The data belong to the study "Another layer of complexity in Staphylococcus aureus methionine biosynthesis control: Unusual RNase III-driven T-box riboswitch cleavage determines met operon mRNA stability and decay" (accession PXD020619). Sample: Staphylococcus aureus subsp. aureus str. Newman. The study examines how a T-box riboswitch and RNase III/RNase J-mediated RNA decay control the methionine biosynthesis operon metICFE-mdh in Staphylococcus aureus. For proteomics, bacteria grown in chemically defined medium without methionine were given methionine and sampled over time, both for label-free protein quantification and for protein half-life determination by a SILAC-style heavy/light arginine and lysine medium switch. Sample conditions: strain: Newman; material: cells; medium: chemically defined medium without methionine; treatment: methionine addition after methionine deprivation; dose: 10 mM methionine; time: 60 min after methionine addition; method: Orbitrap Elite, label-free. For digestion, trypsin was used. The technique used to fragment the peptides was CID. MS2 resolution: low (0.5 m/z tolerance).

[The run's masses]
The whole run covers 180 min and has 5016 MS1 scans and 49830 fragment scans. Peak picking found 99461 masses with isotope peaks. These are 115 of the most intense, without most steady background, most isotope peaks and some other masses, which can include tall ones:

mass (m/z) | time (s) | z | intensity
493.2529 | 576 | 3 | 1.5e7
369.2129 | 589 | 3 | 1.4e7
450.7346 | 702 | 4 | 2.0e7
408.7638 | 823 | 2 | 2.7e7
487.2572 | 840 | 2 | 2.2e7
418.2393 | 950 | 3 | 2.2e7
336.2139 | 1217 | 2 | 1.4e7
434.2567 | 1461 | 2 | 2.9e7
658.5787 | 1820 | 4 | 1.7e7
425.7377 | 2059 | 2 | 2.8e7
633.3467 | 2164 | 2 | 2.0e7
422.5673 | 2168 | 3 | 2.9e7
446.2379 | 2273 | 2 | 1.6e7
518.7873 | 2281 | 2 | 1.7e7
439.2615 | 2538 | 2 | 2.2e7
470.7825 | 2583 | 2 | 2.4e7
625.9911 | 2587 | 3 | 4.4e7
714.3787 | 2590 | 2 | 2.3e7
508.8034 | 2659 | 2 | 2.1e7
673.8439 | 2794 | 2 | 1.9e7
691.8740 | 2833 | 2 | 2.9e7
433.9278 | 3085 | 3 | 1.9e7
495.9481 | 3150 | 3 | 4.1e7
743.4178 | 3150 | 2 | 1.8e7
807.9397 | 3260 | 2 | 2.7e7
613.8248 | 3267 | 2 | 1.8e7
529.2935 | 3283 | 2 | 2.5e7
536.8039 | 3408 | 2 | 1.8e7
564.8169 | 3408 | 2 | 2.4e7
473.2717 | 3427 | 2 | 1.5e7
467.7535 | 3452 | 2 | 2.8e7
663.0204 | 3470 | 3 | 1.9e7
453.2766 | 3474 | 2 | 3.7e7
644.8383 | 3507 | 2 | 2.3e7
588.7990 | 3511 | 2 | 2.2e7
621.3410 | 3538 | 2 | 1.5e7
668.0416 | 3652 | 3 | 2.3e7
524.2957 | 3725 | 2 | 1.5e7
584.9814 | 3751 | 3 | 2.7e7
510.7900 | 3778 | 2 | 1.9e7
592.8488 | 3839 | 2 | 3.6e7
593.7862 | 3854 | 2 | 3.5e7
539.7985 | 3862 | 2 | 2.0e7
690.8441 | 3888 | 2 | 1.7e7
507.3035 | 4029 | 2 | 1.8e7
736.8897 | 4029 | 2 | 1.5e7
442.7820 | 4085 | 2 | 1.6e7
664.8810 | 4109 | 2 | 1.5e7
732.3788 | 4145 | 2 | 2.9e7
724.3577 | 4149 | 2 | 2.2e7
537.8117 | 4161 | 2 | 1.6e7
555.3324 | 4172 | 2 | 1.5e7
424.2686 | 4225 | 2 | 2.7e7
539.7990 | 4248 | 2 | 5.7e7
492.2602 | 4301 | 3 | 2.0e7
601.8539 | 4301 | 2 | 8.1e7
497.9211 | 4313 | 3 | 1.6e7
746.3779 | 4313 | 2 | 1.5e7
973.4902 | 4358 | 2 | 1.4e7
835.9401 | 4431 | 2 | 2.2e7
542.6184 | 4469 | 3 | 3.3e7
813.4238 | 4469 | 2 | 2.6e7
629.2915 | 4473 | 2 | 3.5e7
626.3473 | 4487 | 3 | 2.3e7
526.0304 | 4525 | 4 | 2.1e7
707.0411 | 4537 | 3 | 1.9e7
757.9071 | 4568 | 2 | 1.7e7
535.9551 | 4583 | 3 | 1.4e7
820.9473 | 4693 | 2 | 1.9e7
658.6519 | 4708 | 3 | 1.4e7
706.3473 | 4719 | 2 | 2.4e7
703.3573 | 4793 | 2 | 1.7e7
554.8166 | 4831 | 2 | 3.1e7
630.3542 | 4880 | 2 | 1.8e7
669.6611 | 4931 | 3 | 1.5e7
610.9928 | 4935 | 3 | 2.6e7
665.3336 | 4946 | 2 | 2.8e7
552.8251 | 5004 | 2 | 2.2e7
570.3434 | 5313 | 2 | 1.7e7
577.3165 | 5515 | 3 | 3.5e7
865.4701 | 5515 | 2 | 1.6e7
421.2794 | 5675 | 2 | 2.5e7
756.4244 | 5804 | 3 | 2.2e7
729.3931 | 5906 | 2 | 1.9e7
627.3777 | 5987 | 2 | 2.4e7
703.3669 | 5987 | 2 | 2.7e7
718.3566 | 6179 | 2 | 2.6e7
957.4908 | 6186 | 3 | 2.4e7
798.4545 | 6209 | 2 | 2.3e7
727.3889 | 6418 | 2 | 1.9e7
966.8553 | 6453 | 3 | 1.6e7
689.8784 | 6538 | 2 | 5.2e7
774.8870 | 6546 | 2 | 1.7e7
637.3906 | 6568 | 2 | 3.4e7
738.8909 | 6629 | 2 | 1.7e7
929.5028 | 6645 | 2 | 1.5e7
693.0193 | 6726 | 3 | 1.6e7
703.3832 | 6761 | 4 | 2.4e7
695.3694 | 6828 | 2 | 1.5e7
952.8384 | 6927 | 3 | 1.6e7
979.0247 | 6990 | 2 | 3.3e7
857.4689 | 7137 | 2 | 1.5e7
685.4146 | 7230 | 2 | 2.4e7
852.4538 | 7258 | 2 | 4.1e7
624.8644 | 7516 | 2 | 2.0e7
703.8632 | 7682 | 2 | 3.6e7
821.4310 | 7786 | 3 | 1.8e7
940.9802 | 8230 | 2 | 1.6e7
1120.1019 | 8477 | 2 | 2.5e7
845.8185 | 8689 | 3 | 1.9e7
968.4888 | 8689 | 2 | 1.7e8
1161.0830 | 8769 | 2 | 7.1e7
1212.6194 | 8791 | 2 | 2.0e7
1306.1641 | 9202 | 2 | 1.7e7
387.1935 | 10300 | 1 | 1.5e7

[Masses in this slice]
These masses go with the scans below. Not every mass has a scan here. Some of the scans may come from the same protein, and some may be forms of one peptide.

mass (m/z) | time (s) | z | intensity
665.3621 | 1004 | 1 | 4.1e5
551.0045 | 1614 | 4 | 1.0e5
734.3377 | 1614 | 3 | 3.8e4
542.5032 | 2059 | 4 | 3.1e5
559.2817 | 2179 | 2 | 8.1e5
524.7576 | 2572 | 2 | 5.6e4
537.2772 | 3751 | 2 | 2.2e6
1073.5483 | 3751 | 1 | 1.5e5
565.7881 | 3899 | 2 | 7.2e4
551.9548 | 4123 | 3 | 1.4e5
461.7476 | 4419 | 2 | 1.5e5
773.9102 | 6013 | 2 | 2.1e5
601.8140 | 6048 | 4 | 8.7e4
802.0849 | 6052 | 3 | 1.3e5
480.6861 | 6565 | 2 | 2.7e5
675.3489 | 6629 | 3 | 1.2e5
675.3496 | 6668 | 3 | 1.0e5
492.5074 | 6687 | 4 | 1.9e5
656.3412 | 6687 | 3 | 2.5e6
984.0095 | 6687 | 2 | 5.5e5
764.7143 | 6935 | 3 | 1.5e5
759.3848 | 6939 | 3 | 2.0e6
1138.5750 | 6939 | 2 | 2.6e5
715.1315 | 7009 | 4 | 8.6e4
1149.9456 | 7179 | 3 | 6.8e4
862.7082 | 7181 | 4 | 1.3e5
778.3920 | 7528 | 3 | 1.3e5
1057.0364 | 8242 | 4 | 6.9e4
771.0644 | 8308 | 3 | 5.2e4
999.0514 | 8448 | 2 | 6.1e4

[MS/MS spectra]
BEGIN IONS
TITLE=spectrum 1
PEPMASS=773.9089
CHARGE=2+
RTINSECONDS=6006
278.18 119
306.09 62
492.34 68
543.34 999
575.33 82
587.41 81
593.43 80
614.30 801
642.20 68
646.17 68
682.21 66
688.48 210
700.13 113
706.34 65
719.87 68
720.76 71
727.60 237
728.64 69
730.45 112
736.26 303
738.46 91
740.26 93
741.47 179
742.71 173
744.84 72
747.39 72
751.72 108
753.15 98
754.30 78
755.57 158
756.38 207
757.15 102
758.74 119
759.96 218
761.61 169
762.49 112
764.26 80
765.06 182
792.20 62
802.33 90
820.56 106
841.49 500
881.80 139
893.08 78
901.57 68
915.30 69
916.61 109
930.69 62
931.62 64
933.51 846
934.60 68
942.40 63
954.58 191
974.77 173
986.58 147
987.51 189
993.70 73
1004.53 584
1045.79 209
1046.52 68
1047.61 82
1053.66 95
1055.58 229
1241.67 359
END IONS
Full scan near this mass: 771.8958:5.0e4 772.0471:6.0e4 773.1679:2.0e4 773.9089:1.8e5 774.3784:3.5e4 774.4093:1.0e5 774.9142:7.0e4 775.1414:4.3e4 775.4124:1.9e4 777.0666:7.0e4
Candidate peptides: {"[+57.0215]-TFGETLNIAPIDAK": 0.60, "another sequence or form": 0.40}
Source protein: Uncharacterized hydrolase SAV2581 (SAV2581, Q99R57), if the peptide is right
Fragment annotation:
278.18	a2
306.09	b2
492.34	b4
543.34	y5
575.33	b5-H2O
614.30	y6
688.48	b6-H2O
706.34	b6
727.60	y7
728.64	y7 iso1
765.06	precursor-H2O 2+
802.33	b7-H2O
841.49	y8
933.51	b8
934.60	b8 iso1
954.58	y9
986.58	b9-H2O
987.51	b9-NH3
1004.53	b9
1055.58	y10
1241.67	y12

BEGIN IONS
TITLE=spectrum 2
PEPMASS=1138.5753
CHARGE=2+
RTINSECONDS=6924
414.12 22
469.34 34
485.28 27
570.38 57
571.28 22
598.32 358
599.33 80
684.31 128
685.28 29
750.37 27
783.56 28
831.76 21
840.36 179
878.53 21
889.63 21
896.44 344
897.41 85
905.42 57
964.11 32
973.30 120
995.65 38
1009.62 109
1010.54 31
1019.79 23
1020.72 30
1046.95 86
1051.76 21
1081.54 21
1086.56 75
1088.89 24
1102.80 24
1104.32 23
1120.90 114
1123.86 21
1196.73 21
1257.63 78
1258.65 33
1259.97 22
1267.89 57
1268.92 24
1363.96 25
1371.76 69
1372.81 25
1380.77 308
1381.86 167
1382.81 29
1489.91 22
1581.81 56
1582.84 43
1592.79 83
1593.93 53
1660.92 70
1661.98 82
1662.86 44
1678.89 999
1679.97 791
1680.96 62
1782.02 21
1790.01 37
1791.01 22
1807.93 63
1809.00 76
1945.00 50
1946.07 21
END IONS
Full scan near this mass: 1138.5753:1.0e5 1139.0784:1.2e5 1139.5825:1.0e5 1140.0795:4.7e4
Candidate peptides: {"IAFHEPPINTFLPDSTYWK": 0.99}
Source protein: Uncharacterized hydrolase SAV2581 (SAV2581, Q99R57)
Fragment annotation:
469.34	b4
570.38	a5
598.32	b5
599.33	b5 iso1
684.31	y5
685.28	y5 iso1
840.36	y14 2+ or b15 2+
878.53	y7-H2O
896.44	y7
897.41	y7 iso1
905.42	b8
973.30	y16 2+
1009.62	y8
1010.54	y8 iso1
1046.95	y17 2+
1102.80	b10-H2O
1120.90	b10
1257.63	y10
1258.65	y10 iso1
1371.76	y11
1372.81	y11 iso1
1380.77	b12
1381.86	b12 iso1
1581.81	y13
1582.84	y13 iso1
1592.79	b14
1593.93	b14 iso1
1660.92	y14-H2O
1661.98	b15-H2O or y14-NH3
1678.89	y14
1790.01	y15-H2O
1807.93	y15
1809.00	y15 iso1
1945.00	y16
1946.07	y16 iso1

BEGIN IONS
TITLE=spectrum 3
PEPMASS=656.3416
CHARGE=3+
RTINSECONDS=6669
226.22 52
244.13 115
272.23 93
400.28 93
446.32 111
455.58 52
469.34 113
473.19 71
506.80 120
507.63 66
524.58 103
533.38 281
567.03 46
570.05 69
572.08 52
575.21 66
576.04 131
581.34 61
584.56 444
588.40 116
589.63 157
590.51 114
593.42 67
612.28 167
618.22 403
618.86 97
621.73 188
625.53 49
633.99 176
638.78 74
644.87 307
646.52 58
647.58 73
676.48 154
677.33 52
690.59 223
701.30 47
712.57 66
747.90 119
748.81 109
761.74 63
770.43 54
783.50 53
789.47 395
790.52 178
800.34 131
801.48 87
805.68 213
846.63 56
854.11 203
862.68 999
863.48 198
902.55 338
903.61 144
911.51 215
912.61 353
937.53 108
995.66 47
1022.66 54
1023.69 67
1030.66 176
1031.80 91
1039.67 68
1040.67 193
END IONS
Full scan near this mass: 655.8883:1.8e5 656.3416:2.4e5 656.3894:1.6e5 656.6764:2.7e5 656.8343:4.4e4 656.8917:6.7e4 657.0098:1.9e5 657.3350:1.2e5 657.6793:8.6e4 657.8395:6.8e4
Candidate peptides: {"DKNDDIVHQILTEGLEK": 0.99}
Source protein: Uncharacterized hydrolase SAV2581 (SAV2581, Q99R57)
Fragment annotation:
226.22	b2-H2O
244.13	b2
446.32	y4
469.34	b8 2+
473.19	b4
533.38	b9 2+
584.56	y10 2+
588.40	b5
618.22	y16 3+
633.99	y11 2+
646.52	b11 2+
676.48	y6
677.33	y6 iso1
690.59	y12 2+
701.30	b6
747.90	y13 2+
761.74	b13 2+
783.50	b7-NH3
789.47	y7
790.52	y7 iso1
800.34	b7
801.48	b7 iso1
805.68	y14 2+
846.63	b15 2+
862.68	y15 2+
902.55	y8
903.61	y8 iso1
937.53	b8
1030.66	y9
1031.80	y9 iso1

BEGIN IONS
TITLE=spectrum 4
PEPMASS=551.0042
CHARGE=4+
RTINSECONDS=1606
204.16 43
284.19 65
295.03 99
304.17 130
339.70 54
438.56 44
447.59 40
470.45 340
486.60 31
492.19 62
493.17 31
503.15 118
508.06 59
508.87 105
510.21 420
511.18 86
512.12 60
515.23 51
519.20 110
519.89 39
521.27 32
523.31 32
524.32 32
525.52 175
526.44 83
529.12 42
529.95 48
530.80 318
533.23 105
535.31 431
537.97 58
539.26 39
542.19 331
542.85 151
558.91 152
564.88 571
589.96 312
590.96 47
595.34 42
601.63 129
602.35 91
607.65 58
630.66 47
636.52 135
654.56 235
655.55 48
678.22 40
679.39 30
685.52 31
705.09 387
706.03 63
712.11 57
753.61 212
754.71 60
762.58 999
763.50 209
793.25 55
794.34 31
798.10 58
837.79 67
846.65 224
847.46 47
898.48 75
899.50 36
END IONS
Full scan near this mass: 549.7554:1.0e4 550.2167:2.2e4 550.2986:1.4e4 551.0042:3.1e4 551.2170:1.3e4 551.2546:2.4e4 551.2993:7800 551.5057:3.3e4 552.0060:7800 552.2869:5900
Candidate peptides: {"M[+15.9949]M[+15.9949]SQPADTEEGRIEQYKR": 0.99}
Source protein: Uncharacterized hydrolase SAV2581 (SAV2581, Q99R57)
Fragment annotation:
295.03	b2
304.17	b5 2+
470.45	y11 3+
492.19	b4-H2O
503.15	b9-H2O 2+ or y12-NH3 3+
508.87	y12 3+
510.21	b4
511.18	b4 iso1
525.52	y8 2+
564.88	y14 3+
589.96	y9 2+
636.52	y16 3+
654.56	y10 2+
678.22	b6
705.09	y11 2+
753.61	y12-H2O 2+
762.58	y12 2+
793.25	b7
794.34	b7 iso1
798.10	y13 2+
846.65	y14 2+

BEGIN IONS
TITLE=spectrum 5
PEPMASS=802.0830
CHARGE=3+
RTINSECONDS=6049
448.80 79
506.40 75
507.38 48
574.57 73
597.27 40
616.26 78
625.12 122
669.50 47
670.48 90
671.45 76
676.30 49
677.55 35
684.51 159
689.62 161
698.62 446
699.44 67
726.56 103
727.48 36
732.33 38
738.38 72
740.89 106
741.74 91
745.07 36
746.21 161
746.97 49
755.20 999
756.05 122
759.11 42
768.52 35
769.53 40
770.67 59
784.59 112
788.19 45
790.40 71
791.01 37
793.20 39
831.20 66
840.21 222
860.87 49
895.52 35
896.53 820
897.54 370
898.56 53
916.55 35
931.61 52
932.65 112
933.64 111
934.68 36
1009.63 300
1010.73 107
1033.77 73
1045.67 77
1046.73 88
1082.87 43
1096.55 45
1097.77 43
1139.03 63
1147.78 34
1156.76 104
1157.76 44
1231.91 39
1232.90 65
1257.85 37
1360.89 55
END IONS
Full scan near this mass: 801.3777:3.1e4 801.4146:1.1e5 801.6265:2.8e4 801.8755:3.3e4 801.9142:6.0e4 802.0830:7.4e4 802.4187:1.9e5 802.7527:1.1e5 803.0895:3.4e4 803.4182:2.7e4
Relative to scan 2, this peptide measures about 128.09 Da heavier. Recurring here: scan 2's y5, y7, y8, y10 and y17 2+. Moved by the same mass: that scan's b5 to 726.56 (b6 here), b8 to 1033.77 (b9 here).
Candidate peptides: {"KIAFHEPPINTFLPDSTYWK": 0.99}
Source protein: Uncharacterized hydrolase SAV2581 (SAV2581, Q99R57)
Fragment annotation:
625.12	b11 2+
684.51	y5
689.62	b12-H2O 2+
698.62	b12 2+
726.56	b6
727.48	b6 iso1
746.21	b13-H2O 2+
755.20	b13 2+
840.21	y14 2+
896.53	y7
897.54	y7 iso1
1009.63	y8
1010.73	y8 iso1
1033.77	b9
1046.73	y17 2+
1147.78	b10
1156.76	y9
1157.76	y9 iso1
1257.85	y10

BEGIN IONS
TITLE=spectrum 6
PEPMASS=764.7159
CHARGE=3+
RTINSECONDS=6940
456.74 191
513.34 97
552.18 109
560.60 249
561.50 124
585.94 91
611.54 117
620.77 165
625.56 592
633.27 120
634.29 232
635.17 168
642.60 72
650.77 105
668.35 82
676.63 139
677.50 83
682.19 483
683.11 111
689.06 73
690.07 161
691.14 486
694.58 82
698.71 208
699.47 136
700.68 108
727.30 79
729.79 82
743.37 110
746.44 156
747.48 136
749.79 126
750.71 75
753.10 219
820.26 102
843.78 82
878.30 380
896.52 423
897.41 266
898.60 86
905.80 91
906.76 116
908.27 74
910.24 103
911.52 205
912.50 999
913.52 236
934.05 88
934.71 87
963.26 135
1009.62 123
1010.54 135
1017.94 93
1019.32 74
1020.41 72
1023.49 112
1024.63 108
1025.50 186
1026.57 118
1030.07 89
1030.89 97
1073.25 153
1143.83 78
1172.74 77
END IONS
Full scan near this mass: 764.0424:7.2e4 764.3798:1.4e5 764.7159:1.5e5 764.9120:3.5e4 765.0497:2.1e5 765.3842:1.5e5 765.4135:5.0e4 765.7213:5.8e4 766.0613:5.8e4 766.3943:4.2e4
Candidate peptides: {"IAFHEPPINTFLPDSTYW[+15.9949]K": 0.55, "IAFHEPPINTFLP[+15.9949]DSTYWK": 0.15, "another sequence or form": 0.30}
The doubt is over which residue is modified.
Source protein: Uncharacterized hydrolase SAV2581 (SAV2581, Q99R57), if the peptide is right
Fragment annotation under the best match:
625.56	b11-H2O 2+
634.29	b11 2+
691.14	b12 2+
694.58	y11 2+
727.30	y18 3+
912.50	y7 or y15 2+
1019.32	b9
1025.50	y8
1026.57	y8 iso1
1172.74	y9

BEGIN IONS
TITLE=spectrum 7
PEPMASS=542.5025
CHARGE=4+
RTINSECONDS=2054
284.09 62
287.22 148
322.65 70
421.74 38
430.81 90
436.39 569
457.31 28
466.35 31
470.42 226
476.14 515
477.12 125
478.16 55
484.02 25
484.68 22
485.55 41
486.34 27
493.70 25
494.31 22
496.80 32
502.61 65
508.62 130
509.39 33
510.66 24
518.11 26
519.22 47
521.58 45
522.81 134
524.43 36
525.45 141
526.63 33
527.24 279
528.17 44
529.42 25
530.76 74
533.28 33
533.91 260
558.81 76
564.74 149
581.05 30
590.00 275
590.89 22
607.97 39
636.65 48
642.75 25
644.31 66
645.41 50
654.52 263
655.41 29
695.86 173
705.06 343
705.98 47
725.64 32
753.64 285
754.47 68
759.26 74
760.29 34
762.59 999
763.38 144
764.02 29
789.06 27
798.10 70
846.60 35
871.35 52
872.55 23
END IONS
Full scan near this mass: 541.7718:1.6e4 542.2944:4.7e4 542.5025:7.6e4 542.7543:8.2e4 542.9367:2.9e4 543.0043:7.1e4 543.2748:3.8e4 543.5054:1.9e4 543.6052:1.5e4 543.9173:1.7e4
Candidate peptides: {"M[+15.9949]MS[-18.0106]QPADTEEGRIEQYKR": 0.30, "MM[+15.9949]S[-18.0106]QPADTEEGRIEQYKR": 0.15, "M[+15.9949]MSQPADT[-18.0106]EEGRIEQYKR": 0.15, "M[+15.9949]MSQPADTE[-18.0106]EGRIEQYKR": 0.10, "another sequence or form": 0.30}
The doubt is over which residue is modified.
Source protein: Uncharacterized hydrolase SAV2581 (SAV2581, Q99R57), if the peptide is right
Fragment annotation under the best match:
287.22	b5 2+
430.81	b8 2+ or y10-H2O 3+
466.35	y3
470.42	y11 3+
476.14	b4
477.12	b4 iso1
508.62	y12 3+
525.45	y8 2+
564.74	y14 3+
590.00	y9 2+
644.31	b6
654.52	y10 2+
695.86	y11-H2O 2+
705.06	y11 2+
759.26	b7
760.29	b7 iso1
762.59	y12 2+

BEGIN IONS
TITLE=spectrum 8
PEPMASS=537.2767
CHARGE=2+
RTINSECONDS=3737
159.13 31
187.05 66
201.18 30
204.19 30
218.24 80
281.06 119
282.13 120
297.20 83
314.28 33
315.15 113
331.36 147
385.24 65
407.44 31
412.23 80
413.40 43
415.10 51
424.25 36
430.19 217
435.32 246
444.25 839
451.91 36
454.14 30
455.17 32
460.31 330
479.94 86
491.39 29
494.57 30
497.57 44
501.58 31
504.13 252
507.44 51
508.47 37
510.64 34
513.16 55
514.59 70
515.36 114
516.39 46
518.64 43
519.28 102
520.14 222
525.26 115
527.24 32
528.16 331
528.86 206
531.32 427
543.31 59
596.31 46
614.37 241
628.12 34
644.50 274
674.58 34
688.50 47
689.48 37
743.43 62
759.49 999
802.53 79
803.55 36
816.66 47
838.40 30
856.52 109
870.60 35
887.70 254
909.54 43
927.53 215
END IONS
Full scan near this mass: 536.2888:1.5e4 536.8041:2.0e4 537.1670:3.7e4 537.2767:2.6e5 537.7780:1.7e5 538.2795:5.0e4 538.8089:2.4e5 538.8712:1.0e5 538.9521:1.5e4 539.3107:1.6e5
Candidate peptides: {"DAQDIAELAK": 0.99}
Source protein: Uncharacterized hydrolase SAV2581 (SAV2581, Q99R57)
Fragment annotation:
159.13	a2
201.18	y2-NH3
218.24	y2
297.20	b3-H2O
315.15	b3
331.36	y3
412.23	b4-H2O
430.19	b4
435.32	y8-H2O 2+
444.25	y8 2+
460.31	y4
479.94	y9 2+
515.36	a5
525.26	b5-H2O
528.16	precursor-H2O 2+
531.32	y5
543.31	b5
596.31	b6-H2O
614.37	b6
644.50	y6
743.43	b7
759.49	y7
838.40	b8-H2O
856.52	b8
870.60	y8-NH3
887.70	y8
909.54	b9-H2O
927.53	b9

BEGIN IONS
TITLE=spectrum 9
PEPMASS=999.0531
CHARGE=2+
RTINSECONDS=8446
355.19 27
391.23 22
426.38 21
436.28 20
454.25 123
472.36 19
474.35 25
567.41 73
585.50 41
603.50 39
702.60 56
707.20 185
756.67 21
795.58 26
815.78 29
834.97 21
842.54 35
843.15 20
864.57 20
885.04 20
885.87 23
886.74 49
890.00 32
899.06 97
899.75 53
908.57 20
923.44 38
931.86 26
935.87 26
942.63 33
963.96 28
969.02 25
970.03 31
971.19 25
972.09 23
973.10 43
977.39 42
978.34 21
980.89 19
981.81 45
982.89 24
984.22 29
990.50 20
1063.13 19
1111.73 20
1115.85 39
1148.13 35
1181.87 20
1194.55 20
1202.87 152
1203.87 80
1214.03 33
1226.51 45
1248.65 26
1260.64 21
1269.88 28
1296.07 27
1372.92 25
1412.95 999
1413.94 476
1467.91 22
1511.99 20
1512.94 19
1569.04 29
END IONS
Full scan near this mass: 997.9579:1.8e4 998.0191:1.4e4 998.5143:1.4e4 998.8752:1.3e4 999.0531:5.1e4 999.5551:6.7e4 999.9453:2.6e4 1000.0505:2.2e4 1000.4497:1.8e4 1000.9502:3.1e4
Candidate peptides: {"ISLN[+0.9840]GVPISNDAIVELVSR": 0.95}
Source protein: Dihydrofolate synthase/folylpolyglutamate synthase (folC, A0A0H3KD82)
Fragment annotation:
474.35	y4
567.41	b6-H2O
603.50	y5
702.60	y6
707.20	y13 2+
756.67	y14 2+
795.58	b8
815.78	y7
864.57	b9-H2O
886.74	y8
899.06	y17 2+
942.63	y18 2+
1111.73	b11
1115.85	y10
1202.87	y11
1203.87	y11 iso1
1412.95	y13
1413.94	y13 iso1
1511.99	y14
1512.94	y14 iso1
1569.04	y15

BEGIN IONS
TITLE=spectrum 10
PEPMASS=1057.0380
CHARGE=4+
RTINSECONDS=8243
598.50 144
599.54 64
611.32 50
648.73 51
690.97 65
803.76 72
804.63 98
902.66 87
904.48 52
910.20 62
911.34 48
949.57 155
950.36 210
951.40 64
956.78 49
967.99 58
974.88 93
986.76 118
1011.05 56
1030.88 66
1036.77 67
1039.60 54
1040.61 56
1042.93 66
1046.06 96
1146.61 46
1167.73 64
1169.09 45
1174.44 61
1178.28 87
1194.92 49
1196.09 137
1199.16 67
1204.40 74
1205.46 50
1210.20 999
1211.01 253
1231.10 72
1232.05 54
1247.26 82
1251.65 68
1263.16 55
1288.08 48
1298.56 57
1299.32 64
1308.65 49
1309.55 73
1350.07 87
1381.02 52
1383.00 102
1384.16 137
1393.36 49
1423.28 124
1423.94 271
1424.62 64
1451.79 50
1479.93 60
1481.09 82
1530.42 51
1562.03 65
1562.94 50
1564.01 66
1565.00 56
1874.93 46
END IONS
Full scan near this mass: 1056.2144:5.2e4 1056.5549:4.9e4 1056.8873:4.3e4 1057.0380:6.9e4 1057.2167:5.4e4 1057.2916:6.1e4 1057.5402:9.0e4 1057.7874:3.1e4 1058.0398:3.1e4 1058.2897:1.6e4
Candidate peptides: {"IAFHEPPINTFLPDSTYWKDKNDDIVHQILTEGLEK at M+1": 0.25, "IAFHEPPINTFLPDSTYWKDKN[+0.9840]DDIVHQILTEGLEK": 0.20, "another sequence or form": 0.55}
Source protein: Uncharacterized hydrolase SAV2581 (SAV2581, Q99R57), if the peptide is right
Fragment annotation under the best match:
598.50	b5
599.54	b5 iso1
902.66	y8
986.76	y25 3+
1167.73	y10
1178.28	b20-H2O 2+

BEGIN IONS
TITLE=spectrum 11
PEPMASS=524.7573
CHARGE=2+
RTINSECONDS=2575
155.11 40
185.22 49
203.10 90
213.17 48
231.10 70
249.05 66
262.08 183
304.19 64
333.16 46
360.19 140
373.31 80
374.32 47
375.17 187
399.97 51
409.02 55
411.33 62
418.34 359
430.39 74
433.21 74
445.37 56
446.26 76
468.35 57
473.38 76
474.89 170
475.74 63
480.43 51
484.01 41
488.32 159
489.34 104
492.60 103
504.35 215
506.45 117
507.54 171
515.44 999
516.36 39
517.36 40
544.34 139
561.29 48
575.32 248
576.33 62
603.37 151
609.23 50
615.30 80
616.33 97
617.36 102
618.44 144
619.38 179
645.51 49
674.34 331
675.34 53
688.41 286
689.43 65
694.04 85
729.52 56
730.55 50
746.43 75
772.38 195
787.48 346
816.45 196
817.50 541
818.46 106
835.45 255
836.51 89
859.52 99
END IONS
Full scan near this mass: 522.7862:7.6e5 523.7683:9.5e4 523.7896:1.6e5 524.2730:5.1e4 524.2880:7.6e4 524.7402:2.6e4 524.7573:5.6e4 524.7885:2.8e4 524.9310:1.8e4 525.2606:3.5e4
Candidate peptides: {"NM[+15.9949]LADIAER": 0.99}
Source protein: Glycosyl transferase, group 1 family protein (NWMN_1369, A0A0H3K8K7)
Fragment annotation:
262.08	b2
304.19	y2
375.17	y3 or b3
446.26	b4
488.32	y4
515.44	precursor-H2O 2+
561.29	b5
603.37	y5
674.34	y6
675.34	y6 iso1
787.48	y7

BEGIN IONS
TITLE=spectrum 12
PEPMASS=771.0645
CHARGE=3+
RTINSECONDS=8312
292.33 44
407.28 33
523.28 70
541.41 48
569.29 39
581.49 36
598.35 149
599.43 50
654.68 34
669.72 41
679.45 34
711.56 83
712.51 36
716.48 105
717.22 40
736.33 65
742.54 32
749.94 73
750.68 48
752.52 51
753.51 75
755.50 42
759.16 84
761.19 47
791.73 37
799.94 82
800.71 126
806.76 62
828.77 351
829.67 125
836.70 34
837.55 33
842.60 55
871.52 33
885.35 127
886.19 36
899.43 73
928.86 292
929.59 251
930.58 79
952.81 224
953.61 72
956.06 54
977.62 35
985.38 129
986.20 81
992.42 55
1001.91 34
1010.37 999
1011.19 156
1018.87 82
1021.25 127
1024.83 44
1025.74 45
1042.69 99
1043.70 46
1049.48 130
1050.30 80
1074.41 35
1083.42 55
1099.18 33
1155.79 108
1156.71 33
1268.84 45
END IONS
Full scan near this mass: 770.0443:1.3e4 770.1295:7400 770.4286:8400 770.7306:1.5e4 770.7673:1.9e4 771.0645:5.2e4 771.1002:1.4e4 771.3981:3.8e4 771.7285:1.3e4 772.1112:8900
Candidate peptides: {"YKDYELETIILSMLGEHQK at M+1": 0.99}
Source protein: Dihydrofolate synthase/folylpolyglutamate synthase (folC, A0A0H3KD82)
Fragment annotation:
292.33	b2
407.28	b3
541.41	y4
598.35	y5
599.43	y5 iso1
711.56	y6
712.51	y6 iso1
800.71	b13 2+
806.76	y14 2+
842.60	y7
929.59	y8
930.58	y8 iso1
952.81	y16 2+
1010.37	y17 2+
1018.87	b17 2+
1042.69	y9 or b8
1155.79	y10 or b9

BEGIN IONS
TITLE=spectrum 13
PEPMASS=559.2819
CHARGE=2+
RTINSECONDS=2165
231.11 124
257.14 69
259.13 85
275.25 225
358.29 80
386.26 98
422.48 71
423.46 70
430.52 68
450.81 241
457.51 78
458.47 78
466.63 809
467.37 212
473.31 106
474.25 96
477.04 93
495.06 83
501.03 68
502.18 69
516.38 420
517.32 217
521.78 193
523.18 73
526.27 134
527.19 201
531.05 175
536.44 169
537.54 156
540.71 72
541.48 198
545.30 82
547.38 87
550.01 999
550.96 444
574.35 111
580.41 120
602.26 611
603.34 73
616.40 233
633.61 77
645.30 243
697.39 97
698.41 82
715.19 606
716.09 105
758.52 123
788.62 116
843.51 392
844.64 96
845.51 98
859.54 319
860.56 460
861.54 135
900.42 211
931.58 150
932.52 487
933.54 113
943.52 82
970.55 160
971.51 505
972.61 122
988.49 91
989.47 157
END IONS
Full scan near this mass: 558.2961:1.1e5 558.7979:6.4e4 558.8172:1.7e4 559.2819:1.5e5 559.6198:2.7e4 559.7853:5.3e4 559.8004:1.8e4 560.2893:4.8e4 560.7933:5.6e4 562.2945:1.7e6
Candidate peptides: {"M[+15.9949]E[-18.0106]TLELQGAK": 0.90}
Source protein: Uncharacterized hydrolase SAV2581 (SAV2581, Q99R57)
Fragment annotation:
231.11	a2
257.14	y3-H2O
259.13	b2
275.25	y3
386.26	y4-NH3
430.52	y8 2+
473.31	b4
516.38	y5
550.01	precursor-H2O 2+
602.26	b5
603.34	b5 iso1
645.30	y6
697.39	b6-H2O
758.52	y7
843.51	b7
844.64	b7 iso1
859.54	y8
900.42	b8
943.52	a9
970.55	y9
971.51	b9
972.61	b9 iso1

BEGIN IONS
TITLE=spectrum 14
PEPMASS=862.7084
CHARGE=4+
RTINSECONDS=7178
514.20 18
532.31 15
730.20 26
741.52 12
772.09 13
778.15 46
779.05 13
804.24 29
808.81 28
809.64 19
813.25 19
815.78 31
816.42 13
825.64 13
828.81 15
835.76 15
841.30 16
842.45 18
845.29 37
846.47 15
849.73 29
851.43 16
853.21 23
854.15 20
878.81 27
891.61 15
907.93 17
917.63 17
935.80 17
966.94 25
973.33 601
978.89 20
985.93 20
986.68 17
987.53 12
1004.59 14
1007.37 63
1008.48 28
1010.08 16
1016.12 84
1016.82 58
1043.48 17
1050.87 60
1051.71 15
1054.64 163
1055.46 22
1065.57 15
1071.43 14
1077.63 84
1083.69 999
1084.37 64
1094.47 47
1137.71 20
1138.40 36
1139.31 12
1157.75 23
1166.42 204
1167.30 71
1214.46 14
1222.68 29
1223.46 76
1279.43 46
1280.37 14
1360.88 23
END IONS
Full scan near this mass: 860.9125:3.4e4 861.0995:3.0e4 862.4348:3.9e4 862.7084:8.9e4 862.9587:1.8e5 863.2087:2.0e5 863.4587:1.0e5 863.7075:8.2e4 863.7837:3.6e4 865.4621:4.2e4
Candidate peptides: {"SLSDEPVYILGSSSGSIVAMHVLKDYPEVVKK": 0.99}
Source protein: Uncharacterized hydrolase SAV2581 (SAV2581, Q99R57)
Fragment annotation:
973.33	y27 3+
978.89	y17 2+
1007.37	y18 2+
1016.12	y28 3+
1050.87	y19 2+
1054.64	y29 3+
1077.63	y30-H2O 3+ or y30-NH3 3+
1083.69	y30 3+
1166.42	y22 2+
1222.68	y23 2+
1279.43	y24 2+
1360.88	y25 2+

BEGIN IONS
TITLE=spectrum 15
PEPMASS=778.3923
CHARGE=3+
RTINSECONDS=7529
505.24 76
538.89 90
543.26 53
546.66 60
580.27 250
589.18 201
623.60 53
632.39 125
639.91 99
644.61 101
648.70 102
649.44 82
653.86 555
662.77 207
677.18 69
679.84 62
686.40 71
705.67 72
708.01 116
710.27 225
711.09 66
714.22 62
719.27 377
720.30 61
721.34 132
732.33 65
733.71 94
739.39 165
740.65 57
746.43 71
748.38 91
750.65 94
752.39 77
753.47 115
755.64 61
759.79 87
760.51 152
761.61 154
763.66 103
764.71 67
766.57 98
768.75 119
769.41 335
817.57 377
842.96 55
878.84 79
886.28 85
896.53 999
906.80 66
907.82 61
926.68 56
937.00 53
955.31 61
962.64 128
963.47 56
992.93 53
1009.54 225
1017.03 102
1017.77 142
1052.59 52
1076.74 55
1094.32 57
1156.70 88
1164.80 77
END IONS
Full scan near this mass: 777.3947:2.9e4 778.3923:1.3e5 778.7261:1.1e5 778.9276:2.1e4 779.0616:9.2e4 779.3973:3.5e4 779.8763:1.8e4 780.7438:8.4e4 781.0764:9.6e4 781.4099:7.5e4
Candidate peptides: {"[+57.0215]-IAFHEPPINTFLPDSTYWK": 0.20, "IAFH[+57.0215]EPPINTFLPDSTYWK": 0.10, "another sequence or form": 0.70}
The doubt is over which residue is modified.
Source protein: Uncharacterized hydrolase SAV2581 (SAV2581, Q99R57), if the peptide is right
Fragment annotation under the best match:
538.89	b9 2+
580.27	y4-NH3 or b10-H2O 2+
653.86	b11-H2O 2+
662.77	b11 2+
686.40	y11 2+
719.27	b12 2+
752.39	b6
896.53	y7
962.64	b8
963.47	b8 iso1
1009.54	y8
1076.74	b9
1094.32	b18 2+
1156.70	y9

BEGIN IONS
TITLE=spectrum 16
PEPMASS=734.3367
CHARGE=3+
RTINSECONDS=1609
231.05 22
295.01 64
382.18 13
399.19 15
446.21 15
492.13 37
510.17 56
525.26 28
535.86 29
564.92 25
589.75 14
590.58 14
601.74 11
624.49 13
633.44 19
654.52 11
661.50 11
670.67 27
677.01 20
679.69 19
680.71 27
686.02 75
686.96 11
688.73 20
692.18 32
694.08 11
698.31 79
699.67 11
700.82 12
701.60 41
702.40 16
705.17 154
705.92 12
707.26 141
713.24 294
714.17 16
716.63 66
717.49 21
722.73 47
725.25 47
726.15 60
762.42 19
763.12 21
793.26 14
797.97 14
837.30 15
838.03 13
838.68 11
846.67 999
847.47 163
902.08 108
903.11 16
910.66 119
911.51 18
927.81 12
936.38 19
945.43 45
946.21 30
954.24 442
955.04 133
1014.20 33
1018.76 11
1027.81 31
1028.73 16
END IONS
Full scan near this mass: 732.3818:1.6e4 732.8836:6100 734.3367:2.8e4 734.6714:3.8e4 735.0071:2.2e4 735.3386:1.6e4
Same neutral mass as scan 4, at another charge and at about the same time. Recurring here: scan 4's b2, b4, y8 2+, y11 2+ and y14 2+.
Candidate peptides: {"M[+15.9949]M[+15.9949]SQPADTEEGRIEQYKR": 0.99}
Source protein: Uncharacterized hydrolase SAV2581 (SAV2581, Q99R57)
Fragment annotation:
295.01	b2
492.13	b4-H2O
510.17	b4
525.26	y8 2+
705.17	y11 2+
846.67	y14 2+
910.66	y15 2+
954.24	y16 2+
1014.20	b17 2+
1027.81	y17 2+

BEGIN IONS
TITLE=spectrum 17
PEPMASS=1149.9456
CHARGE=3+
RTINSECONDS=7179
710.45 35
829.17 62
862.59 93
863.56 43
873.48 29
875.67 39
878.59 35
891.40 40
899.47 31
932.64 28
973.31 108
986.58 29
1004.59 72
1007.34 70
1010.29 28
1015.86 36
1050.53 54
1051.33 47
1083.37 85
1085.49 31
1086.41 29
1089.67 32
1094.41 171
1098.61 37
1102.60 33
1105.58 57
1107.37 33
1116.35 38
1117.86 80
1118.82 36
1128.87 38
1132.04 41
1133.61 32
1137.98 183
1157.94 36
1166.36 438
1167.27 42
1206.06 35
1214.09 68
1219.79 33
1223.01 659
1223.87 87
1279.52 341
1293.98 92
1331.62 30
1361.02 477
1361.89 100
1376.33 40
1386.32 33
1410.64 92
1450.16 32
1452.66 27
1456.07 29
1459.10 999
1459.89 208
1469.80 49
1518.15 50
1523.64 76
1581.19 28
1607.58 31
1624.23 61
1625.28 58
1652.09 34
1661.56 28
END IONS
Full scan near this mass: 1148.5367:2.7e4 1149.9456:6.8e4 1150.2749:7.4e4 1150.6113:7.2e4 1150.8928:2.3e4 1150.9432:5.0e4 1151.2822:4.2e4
Same neutral mass as scan 14, at another charge and at about the same time. Recurring here: that scan's y18 2+, y22 2+, y23 2+, y24 2+, y25 2+, y27 3+ and y30 3+.
Candidate peptides: {"SLSDEPVYILGSSSGSIVAMHVLKDYPEVVKK": 0.99}
Source protein: Uncharacterized hydrolase SAV2581 (SAV2581, Q99R57)
Fragment annotation:
710.45	b7-H2O
862.59	y7
863.56	y7 iso1
873.48	b8-H2O
891.40	b8
973.31	y27 3+
986.58	b9-H2O
1004.59	b9
1007.34	y18 2+
1083.37	y30 3+
1094.41	y20 2+
1105.58	y9
1137.98	y21 2+
1166.36	y22 2+
1223.01	y23 2+
1279.52	y24 2+
1293.98	b25 2+
1361.02	y25 2+
1410.64	y26 2+
1459.10	y27 2+
1523.64	y28 2+

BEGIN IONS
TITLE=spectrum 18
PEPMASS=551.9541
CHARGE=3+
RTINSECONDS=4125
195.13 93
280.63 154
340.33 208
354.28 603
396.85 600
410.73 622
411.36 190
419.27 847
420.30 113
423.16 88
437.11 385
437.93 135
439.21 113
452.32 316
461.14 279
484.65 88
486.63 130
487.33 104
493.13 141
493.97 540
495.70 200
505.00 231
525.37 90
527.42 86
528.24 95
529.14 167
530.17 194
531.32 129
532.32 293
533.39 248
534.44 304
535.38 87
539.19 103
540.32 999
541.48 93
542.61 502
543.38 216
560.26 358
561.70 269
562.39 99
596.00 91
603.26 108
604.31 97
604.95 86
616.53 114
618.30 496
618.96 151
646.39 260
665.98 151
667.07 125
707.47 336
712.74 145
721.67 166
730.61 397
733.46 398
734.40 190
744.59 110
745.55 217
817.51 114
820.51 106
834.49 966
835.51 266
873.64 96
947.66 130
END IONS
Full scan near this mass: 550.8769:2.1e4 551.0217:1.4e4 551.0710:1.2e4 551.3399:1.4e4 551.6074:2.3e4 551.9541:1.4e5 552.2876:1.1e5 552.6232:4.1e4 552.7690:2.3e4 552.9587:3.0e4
Candidate peptides: {"GHEVHFITSNIPFR": 0.99}
Source protein: Glycosyl transferase, group 1 family protein (NWMN_1369, A0A0H3K8K7)
Fragment annotation:
195.13	b2
280.63	b5 2+
354.28	b6 2+
410.73	b7 2+
419.27	y3
420.30	y3 iso1
423.16	b4
452.32	b8-H2O 2+
493.97	b13 3+
505.00	b9 2+
532.32	y4
560.26	b5
561.70	b10 2+
616.53	y10 2+
618.30	b11 2+
646.39	y5
665.98	y11 2+
707.47	b6
730.61	y12 2+
733.46	y6
734.40	y6 iso1
820.51	b7
834.49	y7
835.51	y7 iso1
947.66	y8

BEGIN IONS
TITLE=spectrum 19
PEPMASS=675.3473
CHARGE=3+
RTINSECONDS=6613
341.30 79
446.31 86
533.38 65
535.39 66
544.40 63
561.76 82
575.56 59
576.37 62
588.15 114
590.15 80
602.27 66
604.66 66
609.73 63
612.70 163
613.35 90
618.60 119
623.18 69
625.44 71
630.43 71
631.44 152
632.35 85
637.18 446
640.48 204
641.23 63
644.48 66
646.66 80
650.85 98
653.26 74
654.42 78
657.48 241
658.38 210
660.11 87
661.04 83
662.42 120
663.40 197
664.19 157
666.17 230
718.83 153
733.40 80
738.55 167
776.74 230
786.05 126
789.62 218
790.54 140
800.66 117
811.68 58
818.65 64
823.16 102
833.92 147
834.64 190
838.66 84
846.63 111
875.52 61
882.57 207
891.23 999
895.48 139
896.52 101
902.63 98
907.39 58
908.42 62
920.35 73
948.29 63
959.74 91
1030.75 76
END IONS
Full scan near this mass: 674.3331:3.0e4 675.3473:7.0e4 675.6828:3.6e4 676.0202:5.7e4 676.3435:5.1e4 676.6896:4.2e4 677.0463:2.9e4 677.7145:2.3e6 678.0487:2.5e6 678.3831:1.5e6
Candidate peptides: {"DKNDDIVHQILTE[+57.0215]GLEK": 0.40, "DKNDDIVH[+57.0215]QILTEGLEK": 0.25, "DKNDDIVHQILTEGLE[+57.0215]K": 0.05, "another sequence or form": 0.30}
The doubt is over which residue is modified.
Source protein: Uncharacterized hydrolase SAV2581 (SAV2581, Q99R57), if the peptide is right
Fragment annotation under the best match:
341.30	b3-NH3
446.31	y4
533.38	b9 2+
544.40	y9 2+
590.15	b10 2+
637.18	y16 3+
646.66	b11 2+
662.42	y11 2+
733.40	y6
776.74	y13 2+
800.66	b7
818.65	b14 2+
833.92	y14 2+
846.63	y7
891.23	y15 2+
959.74	y8

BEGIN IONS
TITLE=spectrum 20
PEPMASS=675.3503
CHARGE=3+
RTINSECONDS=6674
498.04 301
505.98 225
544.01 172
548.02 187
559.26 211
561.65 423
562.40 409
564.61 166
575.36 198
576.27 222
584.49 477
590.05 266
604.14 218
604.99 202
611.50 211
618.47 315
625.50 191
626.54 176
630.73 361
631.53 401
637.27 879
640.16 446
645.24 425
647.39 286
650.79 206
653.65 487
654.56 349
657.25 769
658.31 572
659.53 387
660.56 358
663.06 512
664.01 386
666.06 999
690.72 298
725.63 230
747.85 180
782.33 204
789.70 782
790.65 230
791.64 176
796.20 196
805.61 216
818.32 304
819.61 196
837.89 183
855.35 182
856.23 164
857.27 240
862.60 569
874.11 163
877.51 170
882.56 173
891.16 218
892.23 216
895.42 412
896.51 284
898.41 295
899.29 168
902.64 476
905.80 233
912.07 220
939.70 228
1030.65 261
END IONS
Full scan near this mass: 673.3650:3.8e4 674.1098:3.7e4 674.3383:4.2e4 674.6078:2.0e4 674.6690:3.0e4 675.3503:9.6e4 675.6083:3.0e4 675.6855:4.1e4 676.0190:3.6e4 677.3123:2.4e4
Compared with scan 3, the neutral mass is about 57.03 Da heavier. Shared peaks include that scan's y7, y8, y9, y10 2+, y12 2+, y14 2+ and y15 2+. Shifted by that mass, divided by the ion's charge: scan 3's b5 to 645.24, b8 2+ to 498.04.
Candidate peptides: {"[+57.0215]-DKNDDIVHQILTEGLEK": 0.50, "DK[+57.0215]NDDIVHQILTEGLEK": 0.15, "D[+57.0215]KNDDIVHQILTEGLEK": 0.05, "another sequence or form": 0.30}
The doubt is over which residue is modified.
Source protein: Uncharacterized hydrolase SAV2581 (SAV2581, Q99R57), if the peptide is right
Fragment annotation under the best match:
498.04	b8 2+
575.36	y5
584.49	y10 2+
618.47	b10 2+ or y16 3+
645.24	b5
690.72	y12 2+
725.63	b12 2+
789.70	y7
790.65	y7 iso1
805.61	y14 2+
862.60	y15 2+
902.64	y8
939.70	b16 2+
1030.65	y9

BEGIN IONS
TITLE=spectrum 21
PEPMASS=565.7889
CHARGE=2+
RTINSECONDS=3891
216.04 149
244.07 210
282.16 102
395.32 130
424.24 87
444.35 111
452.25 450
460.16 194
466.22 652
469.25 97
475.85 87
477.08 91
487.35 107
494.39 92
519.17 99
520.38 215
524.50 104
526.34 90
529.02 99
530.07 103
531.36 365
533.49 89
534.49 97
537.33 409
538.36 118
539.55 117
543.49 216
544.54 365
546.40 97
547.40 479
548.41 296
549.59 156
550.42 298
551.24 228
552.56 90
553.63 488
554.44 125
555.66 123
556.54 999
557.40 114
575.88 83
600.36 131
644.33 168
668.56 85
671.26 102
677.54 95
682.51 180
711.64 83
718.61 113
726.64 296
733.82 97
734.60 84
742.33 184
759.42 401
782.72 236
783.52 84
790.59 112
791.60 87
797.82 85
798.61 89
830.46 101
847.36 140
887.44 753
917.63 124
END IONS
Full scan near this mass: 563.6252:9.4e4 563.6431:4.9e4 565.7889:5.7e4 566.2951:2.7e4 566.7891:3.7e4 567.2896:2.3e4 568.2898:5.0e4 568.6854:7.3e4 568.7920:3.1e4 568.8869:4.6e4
Candidate peptides: {"D[+57.0215]AQDIAELAK": 0.25, "[+57.0215]-DAQDIAELAK": 0.25, "another sequence or form": 0.50}
The doubt is over which residue is modified.
Source protein: Uncharacterized hydrolase SAV2581 (SAV2581, Q99R57), if the peptide is right
Fragment annotation under the best match:
216.04	a2
244.07	b2
444.35	y8 2+
460.16	y4
531.36	y5
556.54	precursor-H2O 2+
644.33	y6
671.26	b6
742.33	y7-NH3
759.42	y7
887.44	y8

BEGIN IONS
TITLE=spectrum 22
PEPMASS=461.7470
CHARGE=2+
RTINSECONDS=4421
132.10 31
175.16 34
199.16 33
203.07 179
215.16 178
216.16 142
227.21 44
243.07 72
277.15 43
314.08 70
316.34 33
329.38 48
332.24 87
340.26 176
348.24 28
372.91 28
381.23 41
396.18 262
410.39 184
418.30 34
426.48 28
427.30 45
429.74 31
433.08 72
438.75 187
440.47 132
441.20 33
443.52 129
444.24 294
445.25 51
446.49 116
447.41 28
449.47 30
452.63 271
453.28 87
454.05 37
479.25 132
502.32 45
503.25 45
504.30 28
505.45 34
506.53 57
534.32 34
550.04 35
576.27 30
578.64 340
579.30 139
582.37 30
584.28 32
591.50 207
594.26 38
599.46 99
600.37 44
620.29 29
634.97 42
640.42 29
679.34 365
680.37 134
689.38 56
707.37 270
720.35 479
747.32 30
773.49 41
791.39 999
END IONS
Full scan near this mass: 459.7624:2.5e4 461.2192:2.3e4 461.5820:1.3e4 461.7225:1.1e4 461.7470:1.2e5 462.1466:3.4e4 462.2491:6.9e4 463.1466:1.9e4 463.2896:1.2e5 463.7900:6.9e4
Candidate peptides: {"SKLDFEAL": 0.99}
Source protein: Dihydrofolate synthase/folylpolyglutamate synthase (folC, A0A0H3KD82)
Fragment annotation:
132.10	y1
199.16	b2-NH3
203.07	y2
216.16	b2
332.24	y3
396.18	b7 2+
427.30	b4-NH3
444.24	b4
445.25	b4 iso1
452.63	precursor-H2O 2+
479.25	y4
576.27	y5-H2O
594.26	y5
689.38	y6-H2O
707.37	y6
720.35	b6
791.39	b7

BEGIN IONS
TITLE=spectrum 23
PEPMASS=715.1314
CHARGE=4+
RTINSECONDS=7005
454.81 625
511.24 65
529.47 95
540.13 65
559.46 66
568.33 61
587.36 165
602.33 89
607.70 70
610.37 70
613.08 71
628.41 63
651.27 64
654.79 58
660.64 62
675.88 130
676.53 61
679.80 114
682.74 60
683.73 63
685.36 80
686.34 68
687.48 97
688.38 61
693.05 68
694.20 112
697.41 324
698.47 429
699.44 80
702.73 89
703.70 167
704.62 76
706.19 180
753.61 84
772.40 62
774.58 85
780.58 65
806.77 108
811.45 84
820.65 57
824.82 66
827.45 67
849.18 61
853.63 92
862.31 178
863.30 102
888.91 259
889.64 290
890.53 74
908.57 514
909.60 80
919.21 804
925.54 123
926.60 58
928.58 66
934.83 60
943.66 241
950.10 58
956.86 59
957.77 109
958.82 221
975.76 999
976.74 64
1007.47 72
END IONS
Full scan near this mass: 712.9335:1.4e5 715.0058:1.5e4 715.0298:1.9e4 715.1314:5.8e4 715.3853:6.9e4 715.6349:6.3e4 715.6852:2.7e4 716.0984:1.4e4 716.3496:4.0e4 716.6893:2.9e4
Candidate peptides: {"SLAQETHEIIETNKEIIPIYNFVR": 0.90}
Source protein: Glycosyl transferase, group 1 family protein (NWMN_1369, A0A0H3K8K7)
Fragment annotation:
454.81	y7 2+
529.47	b5
698.47	y5
699.44	y5 iso1
753.61	y12 2+
811.45	y6
853.63	b15-H2O 2+
862.31	b22 3+ or b15 2+
908.57	y7
909.60	y7 iso1
919.21	b16 2+
975.76	b17 2+

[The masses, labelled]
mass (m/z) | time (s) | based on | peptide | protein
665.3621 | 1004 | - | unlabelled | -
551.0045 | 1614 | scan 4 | M[+15.9949]M[+15.9949]SQPADTEEGRIEQYKR | SAV2581
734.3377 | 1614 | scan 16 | M[+15.9949]M[+15.9949]SQPADTEEGRIEQYKR | SAV2581
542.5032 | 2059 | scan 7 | M[+15.9949]MS[-18.0106]QPADTEEGRIEQYKR (only a guess) | SAV2581, if the peptide is right
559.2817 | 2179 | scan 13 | M[+15.9949]E[-18.0106]TLELQGAK | SAV2581
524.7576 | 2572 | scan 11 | NM[+15.9949]LADIAER | Glycosyl transferase, group 1 family protein (A0A0H3K8K7)
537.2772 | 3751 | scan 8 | DAQDIAELAK | SAV2581
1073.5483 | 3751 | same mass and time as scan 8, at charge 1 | DAQDIAELAK | SAV2581
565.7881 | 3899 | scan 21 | D[+57.0215]AQDIAELAK (only a guess) | SAV2581, if the peptide is right
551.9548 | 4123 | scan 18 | GHEVHFITSNIPFR | Glycosyl transferase, group 1 family protein (A0A0H3K8K7)
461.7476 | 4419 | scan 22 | SKLDFEAL | folC
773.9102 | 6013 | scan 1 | [+57.0215]-TFGETLNIAPIDAK (uncertain) | SAV2581, if the peptide is right
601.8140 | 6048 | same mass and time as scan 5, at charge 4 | KIAFHEPPINTFLPDSTYWK | SAV2581
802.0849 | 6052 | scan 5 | KIAFHEPPINTFLPDSTYWK | SAV2581
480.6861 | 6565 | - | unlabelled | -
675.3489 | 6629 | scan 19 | DKNDDIVHQILTE[+57.0215]GLEK (only a guess) | SAV2581, if the peptide is right
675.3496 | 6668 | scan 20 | [+57.0215]-DKNDDIVHQILTEGLEK (uncertain) | SAV2581, if the peptide is right
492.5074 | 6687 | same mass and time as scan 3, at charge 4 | DKNDDIVHQILTEGLEK | SAV2581
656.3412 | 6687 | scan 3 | DKNDDIVHQILTEGLEK | SAV2581
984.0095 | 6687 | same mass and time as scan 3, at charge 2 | DKNDDIVHQILTEGLEK | SAV2581
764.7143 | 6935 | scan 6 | IAFHEPPINTFLPDSTYW[+15.9949]K (uncertain) | SAV2581, if the peptide is right
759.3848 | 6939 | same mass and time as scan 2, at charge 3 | IAFHEPPINTFLPDSTYWK | SAV2581
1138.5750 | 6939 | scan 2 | IAFHEPPINTFLPDSTYWK | SAV2581
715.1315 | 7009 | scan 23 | SLAQETHEIIETNKEIIPIYNFVR | Glycosyl transferase, group 1 family protein (A0A0H3K8K7)
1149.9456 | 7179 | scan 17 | SLSDEPVYILGSSSGSIVAMHVLKDYPEVVKK | SAV2581
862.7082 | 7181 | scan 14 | SLSDEPVYILGSSSGSIVAMHVLKDYPEVVKK | SAV2581
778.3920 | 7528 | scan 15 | [+57.0215]-IAFHEPPINTFLPDSTYWK (only a guess) | SAV2581, if the peptide is right
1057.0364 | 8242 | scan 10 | IAFHEPPINTFLPDSTYWKDKNDDIVHQILTEGLEK at M+1 (only a guess) | SAV2581, if the peptide is right
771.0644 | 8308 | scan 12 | YKDYELETIILSMLGEHQK at M+1 | folC
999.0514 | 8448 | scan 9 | ISLN[+0.9840]GVPISNDAIVELVSR | folC

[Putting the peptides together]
- Scans 2, 3, 4, 5, 8, 13, 14, 16 and 17: 7 peptides of Uncharacterized hydrolase SAV2581 (SAV2581, Q99R57). These scans cover residues 1-10, 81-158 and 176-193 of its 276 residues. Scans 1, 6, 7, 10, 15, 19, 20 and 21 may belong here too.
- Scans 9, 12 and 22: 3 peptides of Dihydrofolate synthase/folylpolyglutamate synthase (folC, A0A0H3KD82). These scans cover residues 83-101, 240-258 and 416-423 of its 423 residues.
- Scans 11, 18 and 23: 3 peptides of Glycosyl transferase, group 1 family protein (NWMN_1369, A0A0H3K8K7). These scans cover residues 29-42, 151-174 and 345-353 of its 380 residues.